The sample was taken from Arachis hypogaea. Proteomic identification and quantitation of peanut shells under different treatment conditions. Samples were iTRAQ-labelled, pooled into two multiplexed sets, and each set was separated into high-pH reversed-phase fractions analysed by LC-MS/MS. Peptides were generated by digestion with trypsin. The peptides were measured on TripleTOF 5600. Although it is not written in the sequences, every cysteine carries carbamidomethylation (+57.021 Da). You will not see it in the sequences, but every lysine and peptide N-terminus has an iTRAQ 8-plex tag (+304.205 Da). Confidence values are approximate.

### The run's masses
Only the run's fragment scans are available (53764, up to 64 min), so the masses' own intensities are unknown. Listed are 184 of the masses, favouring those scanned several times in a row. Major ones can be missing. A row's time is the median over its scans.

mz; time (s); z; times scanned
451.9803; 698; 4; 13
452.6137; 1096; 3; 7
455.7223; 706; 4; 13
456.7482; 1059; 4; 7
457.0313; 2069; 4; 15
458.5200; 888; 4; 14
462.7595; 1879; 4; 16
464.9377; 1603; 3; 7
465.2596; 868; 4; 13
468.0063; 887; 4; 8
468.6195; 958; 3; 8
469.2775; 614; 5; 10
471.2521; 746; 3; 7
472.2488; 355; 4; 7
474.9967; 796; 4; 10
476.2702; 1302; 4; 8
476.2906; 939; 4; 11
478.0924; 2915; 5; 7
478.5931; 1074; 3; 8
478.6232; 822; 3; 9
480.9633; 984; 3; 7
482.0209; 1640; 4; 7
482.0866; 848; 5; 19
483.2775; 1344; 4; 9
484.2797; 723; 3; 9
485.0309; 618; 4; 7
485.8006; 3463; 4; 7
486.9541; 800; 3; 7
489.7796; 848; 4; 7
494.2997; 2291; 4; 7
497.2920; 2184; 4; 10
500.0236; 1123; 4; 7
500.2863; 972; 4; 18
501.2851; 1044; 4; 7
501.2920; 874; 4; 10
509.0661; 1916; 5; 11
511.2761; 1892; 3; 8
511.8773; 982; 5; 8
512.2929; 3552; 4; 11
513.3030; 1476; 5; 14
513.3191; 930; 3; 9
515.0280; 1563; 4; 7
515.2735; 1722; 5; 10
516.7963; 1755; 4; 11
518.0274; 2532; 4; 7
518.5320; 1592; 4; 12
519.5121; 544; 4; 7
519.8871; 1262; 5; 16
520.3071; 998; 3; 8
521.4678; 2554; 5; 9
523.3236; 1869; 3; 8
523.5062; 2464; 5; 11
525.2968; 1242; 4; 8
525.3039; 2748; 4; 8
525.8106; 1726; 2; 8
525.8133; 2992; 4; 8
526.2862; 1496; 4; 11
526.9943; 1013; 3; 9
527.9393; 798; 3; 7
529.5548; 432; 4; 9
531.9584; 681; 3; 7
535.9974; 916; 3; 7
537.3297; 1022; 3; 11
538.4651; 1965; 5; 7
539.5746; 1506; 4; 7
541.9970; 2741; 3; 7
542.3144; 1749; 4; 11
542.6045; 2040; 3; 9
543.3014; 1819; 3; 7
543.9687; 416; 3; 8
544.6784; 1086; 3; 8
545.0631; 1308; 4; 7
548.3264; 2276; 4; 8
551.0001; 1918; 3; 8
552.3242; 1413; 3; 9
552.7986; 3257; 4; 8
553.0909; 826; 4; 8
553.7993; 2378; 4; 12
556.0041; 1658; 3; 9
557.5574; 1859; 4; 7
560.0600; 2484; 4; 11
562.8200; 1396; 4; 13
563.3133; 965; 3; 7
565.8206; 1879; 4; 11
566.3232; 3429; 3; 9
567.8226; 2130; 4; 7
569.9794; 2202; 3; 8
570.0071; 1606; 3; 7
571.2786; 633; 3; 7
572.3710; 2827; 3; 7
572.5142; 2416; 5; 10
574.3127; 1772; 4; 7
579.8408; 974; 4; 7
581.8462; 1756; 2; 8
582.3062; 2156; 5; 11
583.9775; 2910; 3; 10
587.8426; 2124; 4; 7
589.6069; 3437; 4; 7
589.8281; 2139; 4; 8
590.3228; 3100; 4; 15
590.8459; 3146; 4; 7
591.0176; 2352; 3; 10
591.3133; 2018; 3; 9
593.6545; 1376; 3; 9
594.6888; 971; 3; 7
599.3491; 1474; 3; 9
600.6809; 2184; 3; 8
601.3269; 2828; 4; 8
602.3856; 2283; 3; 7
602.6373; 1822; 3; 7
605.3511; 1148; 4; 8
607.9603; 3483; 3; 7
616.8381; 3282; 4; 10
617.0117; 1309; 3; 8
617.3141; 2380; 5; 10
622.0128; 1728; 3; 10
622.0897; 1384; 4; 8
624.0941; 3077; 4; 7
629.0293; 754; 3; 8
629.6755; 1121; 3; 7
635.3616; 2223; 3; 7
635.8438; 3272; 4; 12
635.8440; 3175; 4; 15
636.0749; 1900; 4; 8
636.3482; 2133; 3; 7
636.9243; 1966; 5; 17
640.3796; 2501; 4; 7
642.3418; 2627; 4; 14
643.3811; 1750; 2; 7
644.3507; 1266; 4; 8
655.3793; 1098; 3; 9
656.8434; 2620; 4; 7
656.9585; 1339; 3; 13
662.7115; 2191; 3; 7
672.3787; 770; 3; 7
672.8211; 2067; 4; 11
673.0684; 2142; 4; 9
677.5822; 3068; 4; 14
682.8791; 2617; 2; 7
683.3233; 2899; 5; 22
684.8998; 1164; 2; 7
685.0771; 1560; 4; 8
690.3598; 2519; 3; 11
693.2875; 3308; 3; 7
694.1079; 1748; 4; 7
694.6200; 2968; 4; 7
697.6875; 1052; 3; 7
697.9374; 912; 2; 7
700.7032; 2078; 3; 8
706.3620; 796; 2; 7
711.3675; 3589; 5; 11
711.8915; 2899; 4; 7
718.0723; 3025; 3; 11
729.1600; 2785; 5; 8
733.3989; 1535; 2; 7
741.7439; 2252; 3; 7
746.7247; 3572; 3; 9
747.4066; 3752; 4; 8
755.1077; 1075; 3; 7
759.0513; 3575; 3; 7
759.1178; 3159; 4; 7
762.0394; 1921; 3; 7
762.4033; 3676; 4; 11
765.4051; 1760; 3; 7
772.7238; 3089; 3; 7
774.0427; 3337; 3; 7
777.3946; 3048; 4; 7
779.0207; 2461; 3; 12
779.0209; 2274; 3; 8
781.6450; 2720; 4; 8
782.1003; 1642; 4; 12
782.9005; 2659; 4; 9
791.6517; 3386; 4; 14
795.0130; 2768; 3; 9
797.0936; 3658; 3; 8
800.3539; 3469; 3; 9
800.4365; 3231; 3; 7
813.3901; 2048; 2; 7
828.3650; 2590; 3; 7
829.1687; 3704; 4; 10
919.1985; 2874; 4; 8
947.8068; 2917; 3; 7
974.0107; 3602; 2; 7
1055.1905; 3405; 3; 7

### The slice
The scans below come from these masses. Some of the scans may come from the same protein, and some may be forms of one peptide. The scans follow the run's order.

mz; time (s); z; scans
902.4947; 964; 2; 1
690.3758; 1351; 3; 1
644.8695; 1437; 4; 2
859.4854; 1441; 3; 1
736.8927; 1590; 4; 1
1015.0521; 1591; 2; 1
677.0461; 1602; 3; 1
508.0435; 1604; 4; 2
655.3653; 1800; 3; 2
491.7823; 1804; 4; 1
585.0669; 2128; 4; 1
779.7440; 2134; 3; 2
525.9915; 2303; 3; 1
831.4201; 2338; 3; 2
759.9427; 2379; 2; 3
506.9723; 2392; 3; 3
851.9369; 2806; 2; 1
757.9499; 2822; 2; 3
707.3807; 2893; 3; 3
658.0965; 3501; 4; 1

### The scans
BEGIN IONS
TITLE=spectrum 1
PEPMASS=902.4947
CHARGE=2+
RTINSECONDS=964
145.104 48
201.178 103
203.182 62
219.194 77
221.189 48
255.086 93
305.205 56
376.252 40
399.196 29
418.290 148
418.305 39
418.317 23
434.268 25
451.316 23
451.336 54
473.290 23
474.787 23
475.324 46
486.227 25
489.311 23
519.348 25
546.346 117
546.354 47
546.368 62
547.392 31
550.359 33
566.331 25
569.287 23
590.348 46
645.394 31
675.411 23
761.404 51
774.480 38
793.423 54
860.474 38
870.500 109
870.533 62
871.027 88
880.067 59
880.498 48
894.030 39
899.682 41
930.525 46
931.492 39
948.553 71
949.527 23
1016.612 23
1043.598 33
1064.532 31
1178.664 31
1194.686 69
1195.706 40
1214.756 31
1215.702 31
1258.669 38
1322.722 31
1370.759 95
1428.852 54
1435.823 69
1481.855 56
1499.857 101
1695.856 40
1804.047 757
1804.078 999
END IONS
Ion assignments:
418.290  b1
451.316  y1
546.354  b2
761.404  y3
930.525  b6
1043.598  b7
1258.669  y8
1322.722  y9-64
Match: LQPSEAIYM[Oxidation]K
How sure: strong, 90%
Source protein: Glucose-6-phosphate 1-dehydrogenase (Ahy_B01g051373, A0A445ALT1)

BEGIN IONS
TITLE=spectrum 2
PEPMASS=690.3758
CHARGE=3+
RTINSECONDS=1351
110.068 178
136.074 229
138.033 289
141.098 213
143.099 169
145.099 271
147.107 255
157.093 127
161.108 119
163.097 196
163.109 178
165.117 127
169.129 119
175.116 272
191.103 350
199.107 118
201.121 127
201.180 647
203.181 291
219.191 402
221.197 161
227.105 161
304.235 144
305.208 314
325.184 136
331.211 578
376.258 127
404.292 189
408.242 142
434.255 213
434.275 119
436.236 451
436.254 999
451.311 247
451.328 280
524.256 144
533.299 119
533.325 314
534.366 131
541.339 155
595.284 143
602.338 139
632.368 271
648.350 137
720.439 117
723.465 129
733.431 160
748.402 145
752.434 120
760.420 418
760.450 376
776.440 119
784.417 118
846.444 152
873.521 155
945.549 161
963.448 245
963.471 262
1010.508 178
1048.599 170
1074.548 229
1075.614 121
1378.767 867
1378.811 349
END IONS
Ion assignments:
305.208  intact tag
436.254  b1
451.311  y1
533.299  b2
632.368  b3
760.420  b4
784.417  y4
873.521  b5
1010.508  y6
Match: MPVQLVSPEGEM[Oxidation]K
How sure: very strong, 99%
Source protein: Probable 6-phosphogluconolactonase (Ahy_A08g037935, A0A445BSF3)

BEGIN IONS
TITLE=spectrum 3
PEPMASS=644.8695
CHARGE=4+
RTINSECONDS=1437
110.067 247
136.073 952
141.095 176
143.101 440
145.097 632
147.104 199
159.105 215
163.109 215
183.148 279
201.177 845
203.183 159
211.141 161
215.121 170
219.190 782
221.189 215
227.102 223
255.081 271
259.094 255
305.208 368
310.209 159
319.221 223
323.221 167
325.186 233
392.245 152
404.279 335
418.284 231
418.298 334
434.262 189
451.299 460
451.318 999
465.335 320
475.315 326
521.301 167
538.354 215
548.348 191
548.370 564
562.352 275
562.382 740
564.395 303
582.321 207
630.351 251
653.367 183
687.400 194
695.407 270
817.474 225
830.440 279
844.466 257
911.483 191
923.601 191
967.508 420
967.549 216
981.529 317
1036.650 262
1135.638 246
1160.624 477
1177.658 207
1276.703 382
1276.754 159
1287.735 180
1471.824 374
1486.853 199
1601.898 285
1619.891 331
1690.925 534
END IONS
Ion assignments:
404.279  b1
451.318  y1
475.315  b2
548.370  y2
817.474  b12^2
830.440  b5
967.508  b6
1177.658  b8
1486.853  b11-18
Match: VAPEEHPILLTEAPLNPK
How sure: strong, 90%
Source protein: Actin (Ahy_A03g016748, A0A445A9X6)

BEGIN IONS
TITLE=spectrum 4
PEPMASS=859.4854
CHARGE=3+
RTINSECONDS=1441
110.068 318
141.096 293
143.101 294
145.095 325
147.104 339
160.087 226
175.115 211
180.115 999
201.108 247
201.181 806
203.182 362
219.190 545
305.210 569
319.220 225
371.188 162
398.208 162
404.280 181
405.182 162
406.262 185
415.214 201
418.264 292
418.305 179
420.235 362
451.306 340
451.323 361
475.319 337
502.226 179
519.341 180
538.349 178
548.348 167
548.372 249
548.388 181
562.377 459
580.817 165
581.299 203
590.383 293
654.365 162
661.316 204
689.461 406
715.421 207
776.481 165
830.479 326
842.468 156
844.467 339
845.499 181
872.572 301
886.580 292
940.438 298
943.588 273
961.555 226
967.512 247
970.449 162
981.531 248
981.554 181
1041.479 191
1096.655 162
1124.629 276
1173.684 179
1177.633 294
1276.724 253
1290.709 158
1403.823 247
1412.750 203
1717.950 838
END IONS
Same neutral mass as scan 3, at another charge and at about the same time. Shared peaks include that scan's b1, b2, b6, b8, y1 and y2.
Ion assignments:
404.280  b1
451.323  y1
475.319  b2
548.372  y2
943.588  y6
967.512  b6
1173.684  y8
1177.633  b8
1403.823  b10
Match: VAPEEHPILLTEAPLNPK
How sure: strong, 90%
Source protein: Actin (Ahy_A03g016748, A0A445A9X6)

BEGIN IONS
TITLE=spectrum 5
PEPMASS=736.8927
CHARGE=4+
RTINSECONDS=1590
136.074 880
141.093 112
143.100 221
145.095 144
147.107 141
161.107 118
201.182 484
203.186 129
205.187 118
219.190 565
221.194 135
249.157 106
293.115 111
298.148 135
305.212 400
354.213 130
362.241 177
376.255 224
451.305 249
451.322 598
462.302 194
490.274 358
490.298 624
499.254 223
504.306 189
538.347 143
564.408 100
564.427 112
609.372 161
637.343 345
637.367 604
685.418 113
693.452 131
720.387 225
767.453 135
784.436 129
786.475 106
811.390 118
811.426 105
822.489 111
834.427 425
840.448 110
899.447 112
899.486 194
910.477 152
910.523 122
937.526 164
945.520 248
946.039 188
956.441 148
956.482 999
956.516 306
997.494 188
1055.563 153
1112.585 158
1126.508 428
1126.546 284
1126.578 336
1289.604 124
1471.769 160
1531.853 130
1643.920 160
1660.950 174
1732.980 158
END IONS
Ion assignments:
136.074  Imm-Y
362.241  b1
451.322  y1
462.302  a2
490.298  b2
564.408  y2
609.372  a3
637.367  b3
685.418  y6^2
693.452  y3
784.436  b4
822.489  y4
840.448  internal-YKDE
899.447  b5
937.526  y5
945.520  y11^2
956.482  b6
1055.563  b7
1112.585  b8
1126.578  b15^2
1643.920  y8-17
1660.950  y8
Match: GQFFDGVGTAQYKDEELK
How sure: very strong, 99%
Source protein: Outer envelope pore protein 37, chloroplastic (Ahy_A01g000592, A0A445EKL3)

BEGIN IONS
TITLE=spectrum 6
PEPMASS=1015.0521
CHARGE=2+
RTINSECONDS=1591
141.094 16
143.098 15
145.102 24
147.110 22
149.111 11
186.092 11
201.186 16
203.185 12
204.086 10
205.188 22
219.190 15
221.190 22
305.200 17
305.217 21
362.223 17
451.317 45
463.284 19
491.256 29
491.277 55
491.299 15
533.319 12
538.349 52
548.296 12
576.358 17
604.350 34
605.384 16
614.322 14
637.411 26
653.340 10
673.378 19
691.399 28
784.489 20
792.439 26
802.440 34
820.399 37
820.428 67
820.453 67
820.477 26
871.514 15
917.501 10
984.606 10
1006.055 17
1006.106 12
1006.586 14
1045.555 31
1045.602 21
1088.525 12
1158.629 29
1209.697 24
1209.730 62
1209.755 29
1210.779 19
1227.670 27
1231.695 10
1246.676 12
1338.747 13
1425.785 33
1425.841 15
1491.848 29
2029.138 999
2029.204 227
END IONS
Ion assignments:
451.317  y1
463.284  a2
491.277  b2
538.349  y2
576.358  a3
604.350  b3
637.411  y3
673.378  b4-18
691.399  b4
784.489  y4
792.439  a5
802.440  b5-18
820.428  b5
871.514  y5
917.501  b6
984.606  y6
1006.055  p-18^2
1045.555  b7
1158.629  b8
1209.730  y8
1227.670  b9-18
1338.747  y9
1425.785  y10
2029.138  p
Match: GEISEPQLSFVSK
How sure: very strong, 99%
Source protein: Outer envelope pore protein 37, chloroplastic (Ahy_A01g000592, A0A445EKL3)

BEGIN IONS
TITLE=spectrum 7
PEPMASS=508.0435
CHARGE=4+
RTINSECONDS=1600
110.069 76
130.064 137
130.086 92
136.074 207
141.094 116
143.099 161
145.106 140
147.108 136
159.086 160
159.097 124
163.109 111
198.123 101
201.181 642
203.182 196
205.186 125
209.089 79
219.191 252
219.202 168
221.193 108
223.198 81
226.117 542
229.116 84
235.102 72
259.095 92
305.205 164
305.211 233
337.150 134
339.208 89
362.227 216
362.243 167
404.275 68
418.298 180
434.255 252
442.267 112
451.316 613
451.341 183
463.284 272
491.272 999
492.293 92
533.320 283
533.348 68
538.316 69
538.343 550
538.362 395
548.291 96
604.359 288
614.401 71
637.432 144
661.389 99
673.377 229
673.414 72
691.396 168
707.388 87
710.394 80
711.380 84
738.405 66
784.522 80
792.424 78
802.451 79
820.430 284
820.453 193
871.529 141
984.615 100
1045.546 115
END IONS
The same neutral mass as scan 6, at another charge and at about the same time. The peaks in common include scan 6's b3, b4, b5, b7, y1, y2, y5 and y6.
Ion assignments:
305.211  intact tag
362.227  b1
451.316  y1
463.284  a2
491.272  b2
538.343  y2
604.359  b3
673.377  b4-18
691.396  b4
820.430  b5
871.529  y5
984.615  y6
1045.546  b7
Match: GEISEPQLSFVSK
How sure: very strong, 99%
Source protein: Outer envelope pore protein 37, chloroplastic (Ahy_A01g000592, A0A445EKL3)

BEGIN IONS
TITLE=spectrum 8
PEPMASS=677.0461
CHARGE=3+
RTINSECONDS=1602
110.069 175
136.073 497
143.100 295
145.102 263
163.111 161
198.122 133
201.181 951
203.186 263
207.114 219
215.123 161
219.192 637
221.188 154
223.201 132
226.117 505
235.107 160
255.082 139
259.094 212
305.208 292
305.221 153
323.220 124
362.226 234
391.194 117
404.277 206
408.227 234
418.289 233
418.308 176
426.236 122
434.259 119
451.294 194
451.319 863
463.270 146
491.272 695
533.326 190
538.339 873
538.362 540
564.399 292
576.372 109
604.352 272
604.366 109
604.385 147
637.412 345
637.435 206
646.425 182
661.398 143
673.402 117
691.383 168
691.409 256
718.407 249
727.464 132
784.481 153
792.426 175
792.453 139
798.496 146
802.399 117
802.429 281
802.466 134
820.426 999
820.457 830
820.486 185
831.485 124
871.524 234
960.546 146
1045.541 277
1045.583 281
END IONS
The same neutral mass as scan 6, in a different charge state and at about the same time. Recurring here: that scan's b4, b5, b7, y1, y2, y3, y4 and y5.
Ion assignments:
305.208  intact tag
362.226  b1
451.319  y1
463.270  a2
491.272  b2
538.339  y2
576.372  a3
604.366  b3
637.412  y3
691.383  b4
784.481  y4
802.429  b5-18
820.426  b5
871.524  y5
1045.541  b7
Match: GEISEPQLSFVSK
How sure: very strong, 99%
Source protein: Outer envelope pore protein 37, chloroplastic (Ahy_A01g000592, A0A445EKL3)

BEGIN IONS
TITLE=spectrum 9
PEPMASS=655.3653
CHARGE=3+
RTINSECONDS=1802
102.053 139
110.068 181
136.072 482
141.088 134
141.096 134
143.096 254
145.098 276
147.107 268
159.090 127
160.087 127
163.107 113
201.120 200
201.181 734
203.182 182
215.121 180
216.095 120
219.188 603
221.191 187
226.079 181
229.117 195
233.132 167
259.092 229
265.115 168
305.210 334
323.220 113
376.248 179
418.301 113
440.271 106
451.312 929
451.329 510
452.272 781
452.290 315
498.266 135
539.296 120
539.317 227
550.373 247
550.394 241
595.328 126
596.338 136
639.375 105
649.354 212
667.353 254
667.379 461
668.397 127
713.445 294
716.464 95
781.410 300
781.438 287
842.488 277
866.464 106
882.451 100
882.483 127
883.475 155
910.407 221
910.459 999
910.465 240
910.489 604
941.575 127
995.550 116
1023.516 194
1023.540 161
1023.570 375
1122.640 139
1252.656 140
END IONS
Ion assignments:
451.312  y1
539.317  b2
550.394  y2
639.375  a3
649.354  p-18^3
667.379  b3
713.445  y3
781.410  b4
842.488  y4
910.459  b5
941.575  y5
995.550  a6
1023.540  b6
Match: FSQNEIVEYVK
How sure: very strong, 99%
Source protein: Malic enzyme (Ahy_A02g010012, A0A445EIS2)

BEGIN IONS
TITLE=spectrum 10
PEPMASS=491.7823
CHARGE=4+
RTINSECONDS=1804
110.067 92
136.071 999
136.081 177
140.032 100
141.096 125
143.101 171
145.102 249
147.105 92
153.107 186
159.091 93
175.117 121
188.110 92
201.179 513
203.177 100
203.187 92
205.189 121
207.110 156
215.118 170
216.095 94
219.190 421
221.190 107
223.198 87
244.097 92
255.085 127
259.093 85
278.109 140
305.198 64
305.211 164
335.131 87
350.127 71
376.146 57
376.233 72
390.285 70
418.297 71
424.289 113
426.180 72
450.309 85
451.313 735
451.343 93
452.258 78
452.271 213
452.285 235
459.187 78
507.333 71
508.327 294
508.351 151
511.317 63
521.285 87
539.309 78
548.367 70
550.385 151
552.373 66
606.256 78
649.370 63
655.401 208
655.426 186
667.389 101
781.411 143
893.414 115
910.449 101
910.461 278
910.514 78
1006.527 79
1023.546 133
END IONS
The same neutral mass as scan 9, in a different charge state and at about the same time. Recurring here: scan 9's b2, b4, b5, b6, y1 and y2.
Ion assignments:
305.211  intact tag
424.289  a1
451.313  y1
452.285  b1
459.187  internal-SQNE
511.317  a2
539.309  b2
550.385  y2
649.370  y8^2
781.411  b4
893.414  b5-17
910.461  b5
1006.527  b6-17
1023.546  b6
Match: FSQNEIVEYVK
How sure: very strong, 99%
Source protein: Malic enzyme (Ahy_A02g010012, A0A445EIS2)

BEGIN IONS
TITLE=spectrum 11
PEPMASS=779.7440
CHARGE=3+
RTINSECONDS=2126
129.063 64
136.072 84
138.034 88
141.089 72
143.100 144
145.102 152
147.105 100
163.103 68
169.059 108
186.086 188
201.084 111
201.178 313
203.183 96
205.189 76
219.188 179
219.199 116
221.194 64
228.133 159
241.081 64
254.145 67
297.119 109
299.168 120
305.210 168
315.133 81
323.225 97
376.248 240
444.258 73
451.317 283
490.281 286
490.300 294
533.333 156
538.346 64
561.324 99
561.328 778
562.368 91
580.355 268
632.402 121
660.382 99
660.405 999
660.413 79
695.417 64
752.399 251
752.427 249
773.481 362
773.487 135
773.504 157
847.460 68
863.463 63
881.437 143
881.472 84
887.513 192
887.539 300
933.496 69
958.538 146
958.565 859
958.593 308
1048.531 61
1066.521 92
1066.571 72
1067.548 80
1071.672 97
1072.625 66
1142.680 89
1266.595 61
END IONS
Ion assignments:
186.086  internal-NA
228.133  internal-LN
299.168  internal-LNA
305.210  intact tag
376.248  b1
451.317  y1
490.300  b2
533.333  a3
561.328  b3
580.355  y2
632.402  a4
660.405  b4
752.399  y4
773.481  b5
881.437  y5
887.513  b6
958.565  b7
1048.531  y7-18
1066.521  y7
1142.680  b9
1266.595  y9
Match: ANAVLNALAEGQEGDEK
How sure: very strong, 99%
Source protein: Probable 6-phosphogluconolactonase (Ahy_A08g037935, A0A445BSF3) (or a close relative)

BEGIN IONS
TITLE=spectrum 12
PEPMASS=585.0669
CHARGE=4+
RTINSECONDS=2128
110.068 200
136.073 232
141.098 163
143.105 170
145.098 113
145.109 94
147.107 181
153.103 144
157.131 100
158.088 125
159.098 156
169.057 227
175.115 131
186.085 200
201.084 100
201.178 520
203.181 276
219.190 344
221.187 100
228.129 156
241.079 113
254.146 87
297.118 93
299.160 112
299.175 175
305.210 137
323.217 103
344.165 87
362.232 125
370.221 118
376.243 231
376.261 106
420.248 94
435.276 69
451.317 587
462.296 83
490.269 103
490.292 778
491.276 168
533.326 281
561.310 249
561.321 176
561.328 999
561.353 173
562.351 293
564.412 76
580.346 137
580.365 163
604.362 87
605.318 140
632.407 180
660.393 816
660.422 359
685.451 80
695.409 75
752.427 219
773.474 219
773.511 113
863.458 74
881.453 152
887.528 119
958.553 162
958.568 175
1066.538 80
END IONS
The same neutral mass as scan 11, at another charge and at about the same time. Recurring here: that scan's b4, b5, b6, b7, y1, y2, y5 and y7.
Ion assignments:
305.210  intact tag
376.243  b1
451.317  y1
462.296  a2
490.292  b2
533.326  a3
561.328  b3
562.351  y2-18
580.365  y2
660.393  b4
773.474  b5
863.458  y5-18
881.453  y5
887.528  b6
958.568  b7
1066.538  y7
Match: ANAVLNALAEGQEGDEK
How sure: very strong, 99%
Source protein: Probable 6-phosphogluconolactonase (Ahy_A08g037935, A0A445BSF3) (or a close relative)

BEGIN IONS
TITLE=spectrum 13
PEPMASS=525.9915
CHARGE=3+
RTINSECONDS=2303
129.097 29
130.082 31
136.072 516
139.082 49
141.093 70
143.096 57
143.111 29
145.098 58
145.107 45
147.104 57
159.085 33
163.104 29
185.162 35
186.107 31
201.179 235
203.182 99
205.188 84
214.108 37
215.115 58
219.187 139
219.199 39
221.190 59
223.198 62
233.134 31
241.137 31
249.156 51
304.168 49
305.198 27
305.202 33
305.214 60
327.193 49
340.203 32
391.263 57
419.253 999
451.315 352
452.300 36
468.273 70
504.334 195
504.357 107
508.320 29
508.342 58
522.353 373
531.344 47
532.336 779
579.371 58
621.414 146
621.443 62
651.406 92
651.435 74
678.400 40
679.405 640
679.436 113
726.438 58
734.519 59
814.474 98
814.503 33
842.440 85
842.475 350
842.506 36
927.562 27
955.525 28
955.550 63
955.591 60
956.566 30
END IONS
Ion assignments:
136.072  Imm-Y
391.263  a1
419.253  b1
451.315  y1
522.353  y2
532.336  b2
621.414  y3
651.406  a3
679.405  b3
814.474  a4
842.475  b4
927.562  a5
955.550  b5
Match: NIFYLVAK
How sure: very strong, 99%
Source protein: Co-chaperone protein p23 (Ahy_A09g041594, A0A445BD75)

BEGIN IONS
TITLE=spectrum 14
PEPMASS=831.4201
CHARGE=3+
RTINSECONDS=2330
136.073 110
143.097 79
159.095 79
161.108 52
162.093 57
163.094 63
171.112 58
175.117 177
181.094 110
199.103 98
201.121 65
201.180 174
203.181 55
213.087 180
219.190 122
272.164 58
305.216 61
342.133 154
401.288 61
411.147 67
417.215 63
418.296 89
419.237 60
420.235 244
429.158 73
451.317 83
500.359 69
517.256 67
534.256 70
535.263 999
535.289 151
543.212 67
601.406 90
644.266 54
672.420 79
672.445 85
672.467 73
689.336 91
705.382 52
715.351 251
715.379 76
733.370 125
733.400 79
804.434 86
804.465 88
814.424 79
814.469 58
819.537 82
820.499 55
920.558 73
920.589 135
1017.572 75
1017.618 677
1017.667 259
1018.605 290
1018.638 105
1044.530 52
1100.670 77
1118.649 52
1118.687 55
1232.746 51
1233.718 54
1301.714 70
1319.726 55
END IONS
Ion assignments:
175.117  y1
213.087  internal-DP
342.133  internal-PDE
401.288  y3
417.215  internal-PTFA
420.235  b1
500.359  y4
517.256  b2-18
535.263  b2
601.406  y5
672.445  y6
715.351  b4-18
733.370  b4
814.424  b5-18
920.558  y8
1017.618  y9
1044.530  b7
1118.649  y10
1301.714  y12-18
1319.726  y12
Match: DDPTVPDESNTPTFATVILR
How sure: very strong, 99%
Source protein: Glucose-6-phosphate 1-dehydrogenase (Ahy_B01g051373, A0A445ALT1)

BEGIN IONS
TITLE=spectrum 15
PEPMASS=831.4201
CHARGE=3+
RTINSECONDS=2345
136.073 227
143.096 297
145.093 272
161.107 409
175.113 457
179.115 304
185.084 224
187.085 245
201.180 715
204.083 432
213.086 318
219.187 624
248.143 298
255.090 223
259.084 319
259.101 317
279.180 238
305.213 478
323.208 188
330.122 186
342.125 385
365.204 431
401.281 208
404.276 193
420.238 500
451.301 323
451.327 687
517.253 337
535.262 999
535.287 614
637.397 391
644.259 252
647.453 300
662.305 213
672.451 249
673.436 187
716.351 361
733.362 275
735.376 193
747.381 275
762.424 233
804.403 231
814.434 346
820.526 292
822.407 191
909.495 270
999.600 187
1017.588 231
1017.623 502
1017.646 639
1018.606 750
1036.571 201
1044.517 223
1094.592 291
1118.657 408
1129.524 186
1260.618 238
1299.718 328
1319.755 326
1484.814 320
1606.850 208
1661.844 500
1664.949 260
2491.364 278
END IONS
Same precursor as scan 14 and at about the same time. Shared peaks include that scan's b2, b4, b7, y3, y6, y9, y10 and y12.
Ion assignments:
305.213  intact tag
401.281  y3
420.238  b1
517.253  b2-18
535.262  b2
672.451  y6
733.362  b4
814.434  b5-18
822.407  y15-17^2
999.600  y9-18
1017.623  y9
1044.517  b7
1118.657  y10
1319.755  y12
Match: DDPTVPDESNTPTFATVILR
How sure: strong, 90%
Source protein: Glucose-6-phosphate 1-dehydrogenase (Ahy_B01g051373, A0A445ALT1)

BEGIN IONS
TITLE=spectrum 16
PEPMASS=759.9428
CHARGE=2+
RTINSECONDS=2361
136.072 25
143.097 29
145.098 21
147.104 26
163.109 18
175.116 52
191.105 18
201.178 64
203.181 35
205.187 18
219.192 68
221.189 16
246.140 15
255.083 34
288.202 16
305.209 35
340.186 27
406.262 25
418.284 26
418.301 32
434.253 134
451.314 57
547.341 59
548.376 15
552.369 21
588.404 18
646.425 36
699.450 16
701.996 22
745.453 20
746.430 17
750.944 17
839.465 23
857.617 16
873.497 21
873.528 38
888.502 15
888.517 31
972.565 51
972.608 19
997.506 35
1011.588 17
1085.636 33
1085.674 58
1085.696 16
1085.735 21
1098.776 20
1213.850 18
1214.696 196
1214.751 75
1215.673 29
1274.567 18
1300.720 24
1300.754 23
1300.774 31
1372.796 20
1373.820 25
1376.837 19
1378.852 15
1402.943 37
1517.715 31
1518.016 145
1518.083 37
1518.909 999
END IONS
Ion assignments:
175.116  y1
288.202  y2
406.262  a1
434.253  b1
547.341  b2
745.453  y6
750.944  p-18^2
873.497  y7
888.517  b5
972.565  y8
1085.636  y9
1214.696  b8-17
Match: ELVQNMLVLR
How sure: very strong, 99%
Source protein: Glucose-6-phosphate 1-dehydrogenase (Ahy_B01g051373, A0A445ALT1)

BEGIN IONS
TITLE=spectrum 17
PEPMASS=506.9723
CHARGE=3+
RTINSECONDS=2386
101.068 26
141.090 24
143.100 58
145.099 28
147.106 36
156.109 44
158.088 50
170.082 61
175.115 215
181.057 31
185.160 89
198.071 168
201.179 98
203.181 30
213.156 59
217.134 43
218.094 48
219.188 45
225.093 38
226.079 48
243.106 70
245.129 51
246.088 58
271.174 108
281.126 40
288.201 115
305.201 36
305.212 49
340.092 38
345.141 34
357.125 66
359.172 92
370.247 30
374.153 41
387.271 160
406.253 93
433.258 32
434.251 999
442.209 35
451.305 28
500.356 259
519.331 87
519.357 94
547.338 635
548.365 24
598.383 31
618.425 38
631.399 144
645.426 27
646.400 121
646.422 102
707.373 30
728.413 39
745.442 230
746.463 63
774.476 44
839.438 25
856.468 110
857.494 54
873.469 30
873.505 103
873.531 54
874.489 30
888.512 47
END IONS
Same neutral mass as scan 16, at another charge and at about the same time. Shared peaks include that scan's b1, b2, b5, y2, y6 and y7.
Ion assignments:
271.174  y2-17
288.201  y2
305.212  intact tag
370.247  y3-17
387.271  y3
406.253  a1
434.251  b1
500.356  y4
547.338  b2
631.399  y5
646.400  b3
728.413  y6-17
745.442  y6
774.476  b4
856.468  y7-17
873.505  y7
888.512  b5
Match: ELVQNMLVLR
How sure: very strong, 99%
Source protein: Glucose-6-phosphate 1-dehydrogenase (Ahy_B01g051373, A0A445ALT1)

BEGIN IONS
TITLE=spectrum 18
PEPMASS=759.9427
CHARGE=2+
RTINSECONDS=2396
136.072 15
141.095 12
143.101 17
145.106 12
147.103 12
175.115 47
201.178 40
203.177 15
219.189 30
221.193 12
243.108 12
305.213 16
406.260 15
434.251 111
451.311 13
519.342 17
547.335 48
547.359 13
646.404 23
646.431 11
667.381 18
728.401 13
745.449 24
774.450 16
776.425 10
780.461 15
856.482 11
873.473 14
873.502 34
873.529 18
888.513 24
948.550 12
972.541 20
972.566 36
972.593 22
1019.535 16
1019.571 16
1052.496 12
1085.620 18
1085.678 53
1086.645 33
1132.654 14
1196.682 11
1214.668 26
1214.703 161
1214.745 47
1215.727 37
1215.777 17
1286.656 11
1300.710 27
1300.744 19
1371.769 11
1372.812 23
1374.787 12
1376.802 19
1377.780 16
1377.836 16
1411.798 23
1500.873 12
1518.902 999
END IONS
The same precursor as scan 16. Shared peaks include that scan's b1, b2, b5, y6, y7 and y8.
Ion assignments:
305.213  intact tag
406.260  a1
434.251  b1
519.342  a2
547.335  b2
646.404  b3
728.401  y6-17
745.449  y6
856.482  y7-17
873.502  y7
888.513  b5
972.566  y8
1019.535  b6
1132.654  b7
1214.668  b8-17
1518.902  p
Match: ELVQNMLVLR
How sure: very strong, 99%
Source protein: Glucose-6-phosphate 1-dehydrogenase (Ahy_B01g051373, A0A445ALT1)

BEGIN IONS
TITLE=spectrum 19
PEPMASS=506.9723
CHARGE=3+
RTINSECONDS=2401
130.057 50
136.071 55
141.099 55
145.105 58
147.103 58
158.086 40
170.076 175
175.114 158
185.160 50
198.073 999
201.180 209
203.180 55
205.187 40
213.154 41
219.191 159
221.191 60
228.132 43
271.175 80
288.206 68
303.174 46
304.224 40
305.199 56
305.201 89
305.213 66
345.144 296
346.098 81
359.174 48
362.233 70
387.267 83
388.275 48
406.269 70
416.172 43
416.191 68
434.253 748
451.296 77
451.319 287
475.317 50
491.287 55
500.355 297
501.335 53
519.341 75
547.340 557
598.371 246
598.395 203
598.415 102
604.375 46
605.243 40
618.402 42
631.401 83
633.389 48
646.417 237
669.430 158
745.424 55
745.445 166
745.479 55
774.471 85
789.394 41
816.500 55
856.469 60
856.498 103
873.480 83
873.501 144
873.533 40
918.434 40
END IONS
Same precursor as scan 17 and at about the same time. Shared peaks include that scan's b2, b4, y2, y3, y4, y5, y6 and y7.
Ion assignments:
271.175  y2-17
288.206  y2
305.213  intact tag
359.174  internal-NML
387.267  y3
434.253  b1
500.355  y4
519.341  a2
547.340  b2
618.402  a3
631.401  y5
646.417  b3
745.445  y6
774.471  b4
856.469  y7-17
873.501  y7
Match: ELVQNMLVLR
How sure: very strong, 99%
Source protein: Glucose-6-phosphate 1-dehydrogenase (Ahy_B01g051373, A0A445ALT1)

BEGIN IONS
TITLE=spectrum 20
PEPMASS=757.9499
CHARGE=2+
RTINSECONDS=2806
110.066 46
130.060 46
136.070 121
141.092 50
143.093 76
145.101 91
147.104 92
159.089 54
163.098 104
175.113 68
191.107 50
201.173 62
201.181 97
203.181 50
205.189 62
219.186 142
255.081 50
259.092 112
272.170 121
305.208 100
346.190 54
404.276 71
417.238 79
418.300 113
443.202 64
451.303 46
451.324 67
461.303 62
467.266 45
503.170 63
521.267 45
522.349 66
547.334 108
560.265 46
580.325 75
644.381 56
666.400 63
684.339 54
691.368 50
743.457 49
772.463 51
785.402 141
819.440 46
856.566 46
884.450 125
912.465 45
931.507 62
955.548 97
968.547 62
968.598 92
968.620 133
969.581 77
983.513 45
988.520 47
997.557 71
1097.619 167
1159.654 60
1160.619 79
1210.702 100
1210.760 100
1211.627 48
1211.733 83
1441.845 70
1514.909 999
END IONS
Ion assignments:
305.208  intact tag
417.238  y3
418.300  b1
547.334  b2
644.381  b3
743.457  b4
772.463  y6
1097.619  y9
1211.733  b8
Match: LEPVIIELER
How sure: strong, 90%
Source protein: CBM20 domain-containing protein (Ahy_A01g004379, A0A445EVX6)

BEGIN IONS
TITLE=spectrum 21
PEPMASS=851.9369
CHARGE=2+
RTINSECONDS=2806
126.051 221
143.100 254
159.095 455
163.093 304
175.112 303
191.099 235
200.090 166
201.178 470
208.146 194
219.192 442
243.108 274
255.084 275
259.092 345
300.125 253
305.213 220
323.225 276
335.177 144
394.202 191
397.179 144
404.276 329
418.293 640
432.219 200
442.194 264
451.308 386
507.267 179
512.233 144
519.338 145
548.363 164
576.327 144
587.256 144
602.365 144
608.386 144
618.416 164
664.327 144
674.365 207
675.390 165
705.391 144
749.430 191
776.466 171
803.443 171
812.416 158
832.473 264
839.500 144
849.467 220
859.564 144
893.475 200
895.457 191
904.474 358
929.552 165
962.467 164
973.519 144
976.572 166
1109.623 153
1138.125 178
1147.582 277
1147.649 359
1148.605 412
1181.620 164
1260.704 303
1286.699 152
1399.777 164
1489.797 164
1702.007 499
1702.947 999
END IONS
Ion assignments: nothing assigned
Match: no peptide assigned

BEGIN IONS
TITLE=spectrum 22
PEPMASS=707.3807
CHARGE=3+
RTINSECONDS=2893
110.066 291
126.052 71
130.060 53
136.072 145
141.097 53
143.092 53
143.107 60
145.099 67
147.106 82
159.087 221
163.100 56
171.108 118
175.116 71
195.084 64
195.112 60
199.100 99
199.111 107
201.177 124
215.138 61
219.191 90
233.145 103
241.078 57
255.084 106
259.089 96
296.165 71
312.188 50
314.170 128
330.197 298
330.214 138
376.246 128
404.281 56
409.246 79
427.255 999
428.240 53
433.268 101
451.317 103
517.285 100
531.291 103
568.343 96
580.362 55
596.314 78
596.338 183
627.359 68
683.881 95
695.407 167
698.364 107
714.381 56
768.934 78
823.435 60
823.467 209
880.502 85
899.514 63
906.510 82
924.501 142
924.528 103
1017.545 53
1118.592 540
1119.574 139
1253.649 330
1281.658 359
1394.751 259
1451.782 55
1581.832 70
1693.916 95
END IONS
Ion assignments:
195.112  internal-PP
215.138  y2-18
312.188  y3-18
330.197  y3
376.246  b1
409.246  y4-18
427.255  y4
433.268  b2
531.291  b7^2
568.343  a3
596.338  b3
695.407  b4
823.467  b5
906.510  b6-18
924.501  b6
1118.592  b8
1281.658  b9
1394.751  b10
1693.916  b12
Match: AGYVQTHGYIWIPPTL
How sure: very strong, 99%
Source protein: Glucose-6-phosphate 1-dehydrogenase (Ahy_B01g051373, A0A445ALT1)

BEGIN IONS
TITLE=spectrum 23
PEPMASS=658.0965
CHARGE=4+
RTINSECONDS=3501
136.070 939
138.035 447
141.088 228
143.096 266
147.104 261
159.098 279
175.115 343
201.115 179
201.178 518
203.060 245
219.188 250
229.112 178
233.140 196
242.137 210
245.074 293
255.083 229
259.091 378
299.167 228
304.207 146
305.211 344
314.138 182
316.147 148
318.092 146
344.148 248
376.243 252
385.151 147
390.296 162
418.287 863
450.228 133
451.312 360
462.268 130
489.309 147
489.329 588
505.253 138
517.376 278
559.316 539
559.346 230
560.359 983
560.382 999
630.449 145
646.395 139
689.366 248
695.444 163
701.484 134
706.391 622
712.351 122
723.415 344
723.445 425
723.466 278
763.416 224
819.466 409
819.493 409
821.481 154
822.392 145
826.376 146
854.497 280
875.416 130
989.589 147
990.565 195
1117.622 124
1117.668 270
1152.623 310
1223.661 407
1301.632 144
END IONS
Ion assignments:
305.211  intact tag
390.296  a1
462.268  y4
489.329  b2
559.316  y5
689.366  y6-17
706.391  y6
723.445  b4
819.466  y7
989.589  y9
1117.622  y10
Match: LAAYMSDDEVIQGIIFPSISR
How sure: strong, 90%
Source protein: Malic enzyme (Ahy_A02g010012, A0A445EIS2)

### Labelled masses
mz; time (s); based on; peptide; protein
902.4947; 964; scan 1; LQPSEAIYM[Oxidation]K; Glucose-6-phosphate 1-dehydrogenase (A0A445ALT1)
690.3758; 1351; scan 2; MPVQLVSPEGEM[Oxidation]K; Probable 6-phosphogluconolactonase (A0A445BSF3)
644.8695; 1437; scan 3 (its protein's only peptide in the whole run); VAPEEHPILLTEAPLNPK; Actin (A0A445A9X6) (rests on one peptide)
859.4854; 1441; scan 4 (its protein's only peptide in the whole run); VAPEEHPILLTEAPLNPK; Actin (A0A445A9X6) (rests on one peptide)
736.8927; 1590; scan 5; GQFFDGVGTAQYKDEELK; Outer envelope pore protein 37, chloroplastic (A0A445EKL3)
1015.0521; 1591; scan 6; GEISEPQLSFVSK; Outer envelope pore protein 37, chloroplastic (A0A445EKL3)
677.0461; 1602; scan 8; GEISEPQLSFVSK; Outer envelope pore protein 37, chloroplastic (A0A445EKL3)
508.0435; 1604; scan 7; GEISEPQLSFVSK; Outer envelope pore protein 37, chloroplastic (A0A445EKL3)
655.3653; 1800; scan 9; FSQNEIVEYVK; Malic enzyme (A0A445EIS2)
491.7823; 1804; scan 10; FSQNEIVEYVK; Malic enzyme (A0A445EIS2)
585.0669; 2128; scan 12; ANAVLNALAEGQEGDEK; Probable 6-phosphogluconolactonase (A0A445BSF3) (or a close relative)
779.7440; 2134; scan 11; ANAVLNALAEGQEGDEK; Probable 6-phosphogluconolactonase (A0A445BSF3) (or a close relative)
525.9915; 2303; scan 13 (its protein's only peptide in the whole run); NIFYLVAK; Co-chaperone protein p23 (A0A445BD75) (rests on one peptide)
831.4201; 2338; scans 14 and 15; DDPTVPDESNTPTFATVILR; Glucose-6-phosphate 1-dehydrogenase (A0A445ALT1)
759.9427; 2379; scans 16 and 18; ELVQNMLVLR; Glucose-6-phosphate 1-dehydrogenase (A0A445ALT1)
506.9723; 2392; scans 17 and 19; ELVQNMLVLR; Glucose-6-phosphate 1-dehydrogenase (A0A445ALT1)
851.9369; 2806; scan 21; unknown; -
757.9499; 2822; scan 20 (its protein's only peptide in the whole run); LEPVIIELER; CBM20 domain-containing protein (A0A445EVX6) (rests on one peptide)
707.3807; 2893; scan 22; AGYVQTHGYIWIPPTL; Glucose-6-phosphate 1-dehydrogenase (A0A445ALT1)
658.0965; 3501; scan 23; LAAYMSDDEVIQGIIFPSISR; Malic enzyme (A0A445EIS2)

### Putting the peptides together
- Scans 1, 14, 15, 16, 17, 18, 19 and 22: 4 peptides of Glucose-6-phosphate 1-dehydrogenase (Ahy_B01g051373, A0A445ALT1). These scans cover residues 271-280, 378-397, 449-458 and 554-569 of its 569 residues.
- Scans 2, 11 and 12: 2 peptides of Probable 6-phosphogluconolactonase (Ahy_A08g037935, A0A445BSF3). These scans cover residues 279-308 of its 323 residues. 1 of the peptides could also come from a close relative.
- Scans 5, 6, 7 and 8: 2 peptides of Outer envelope pore protein 37, chloroplastic (Ahy_A01g000592, A0A445EKL3). These scans cover residues 79-91 and 191-208 of its 371 residues.
- Scans 9, 10 and 23: 2 peptides of Malic enzyme (Ahy_A02g010012, A0A445EIS2). These scans cover residues 540-560 and 596-606 of its 622 residues.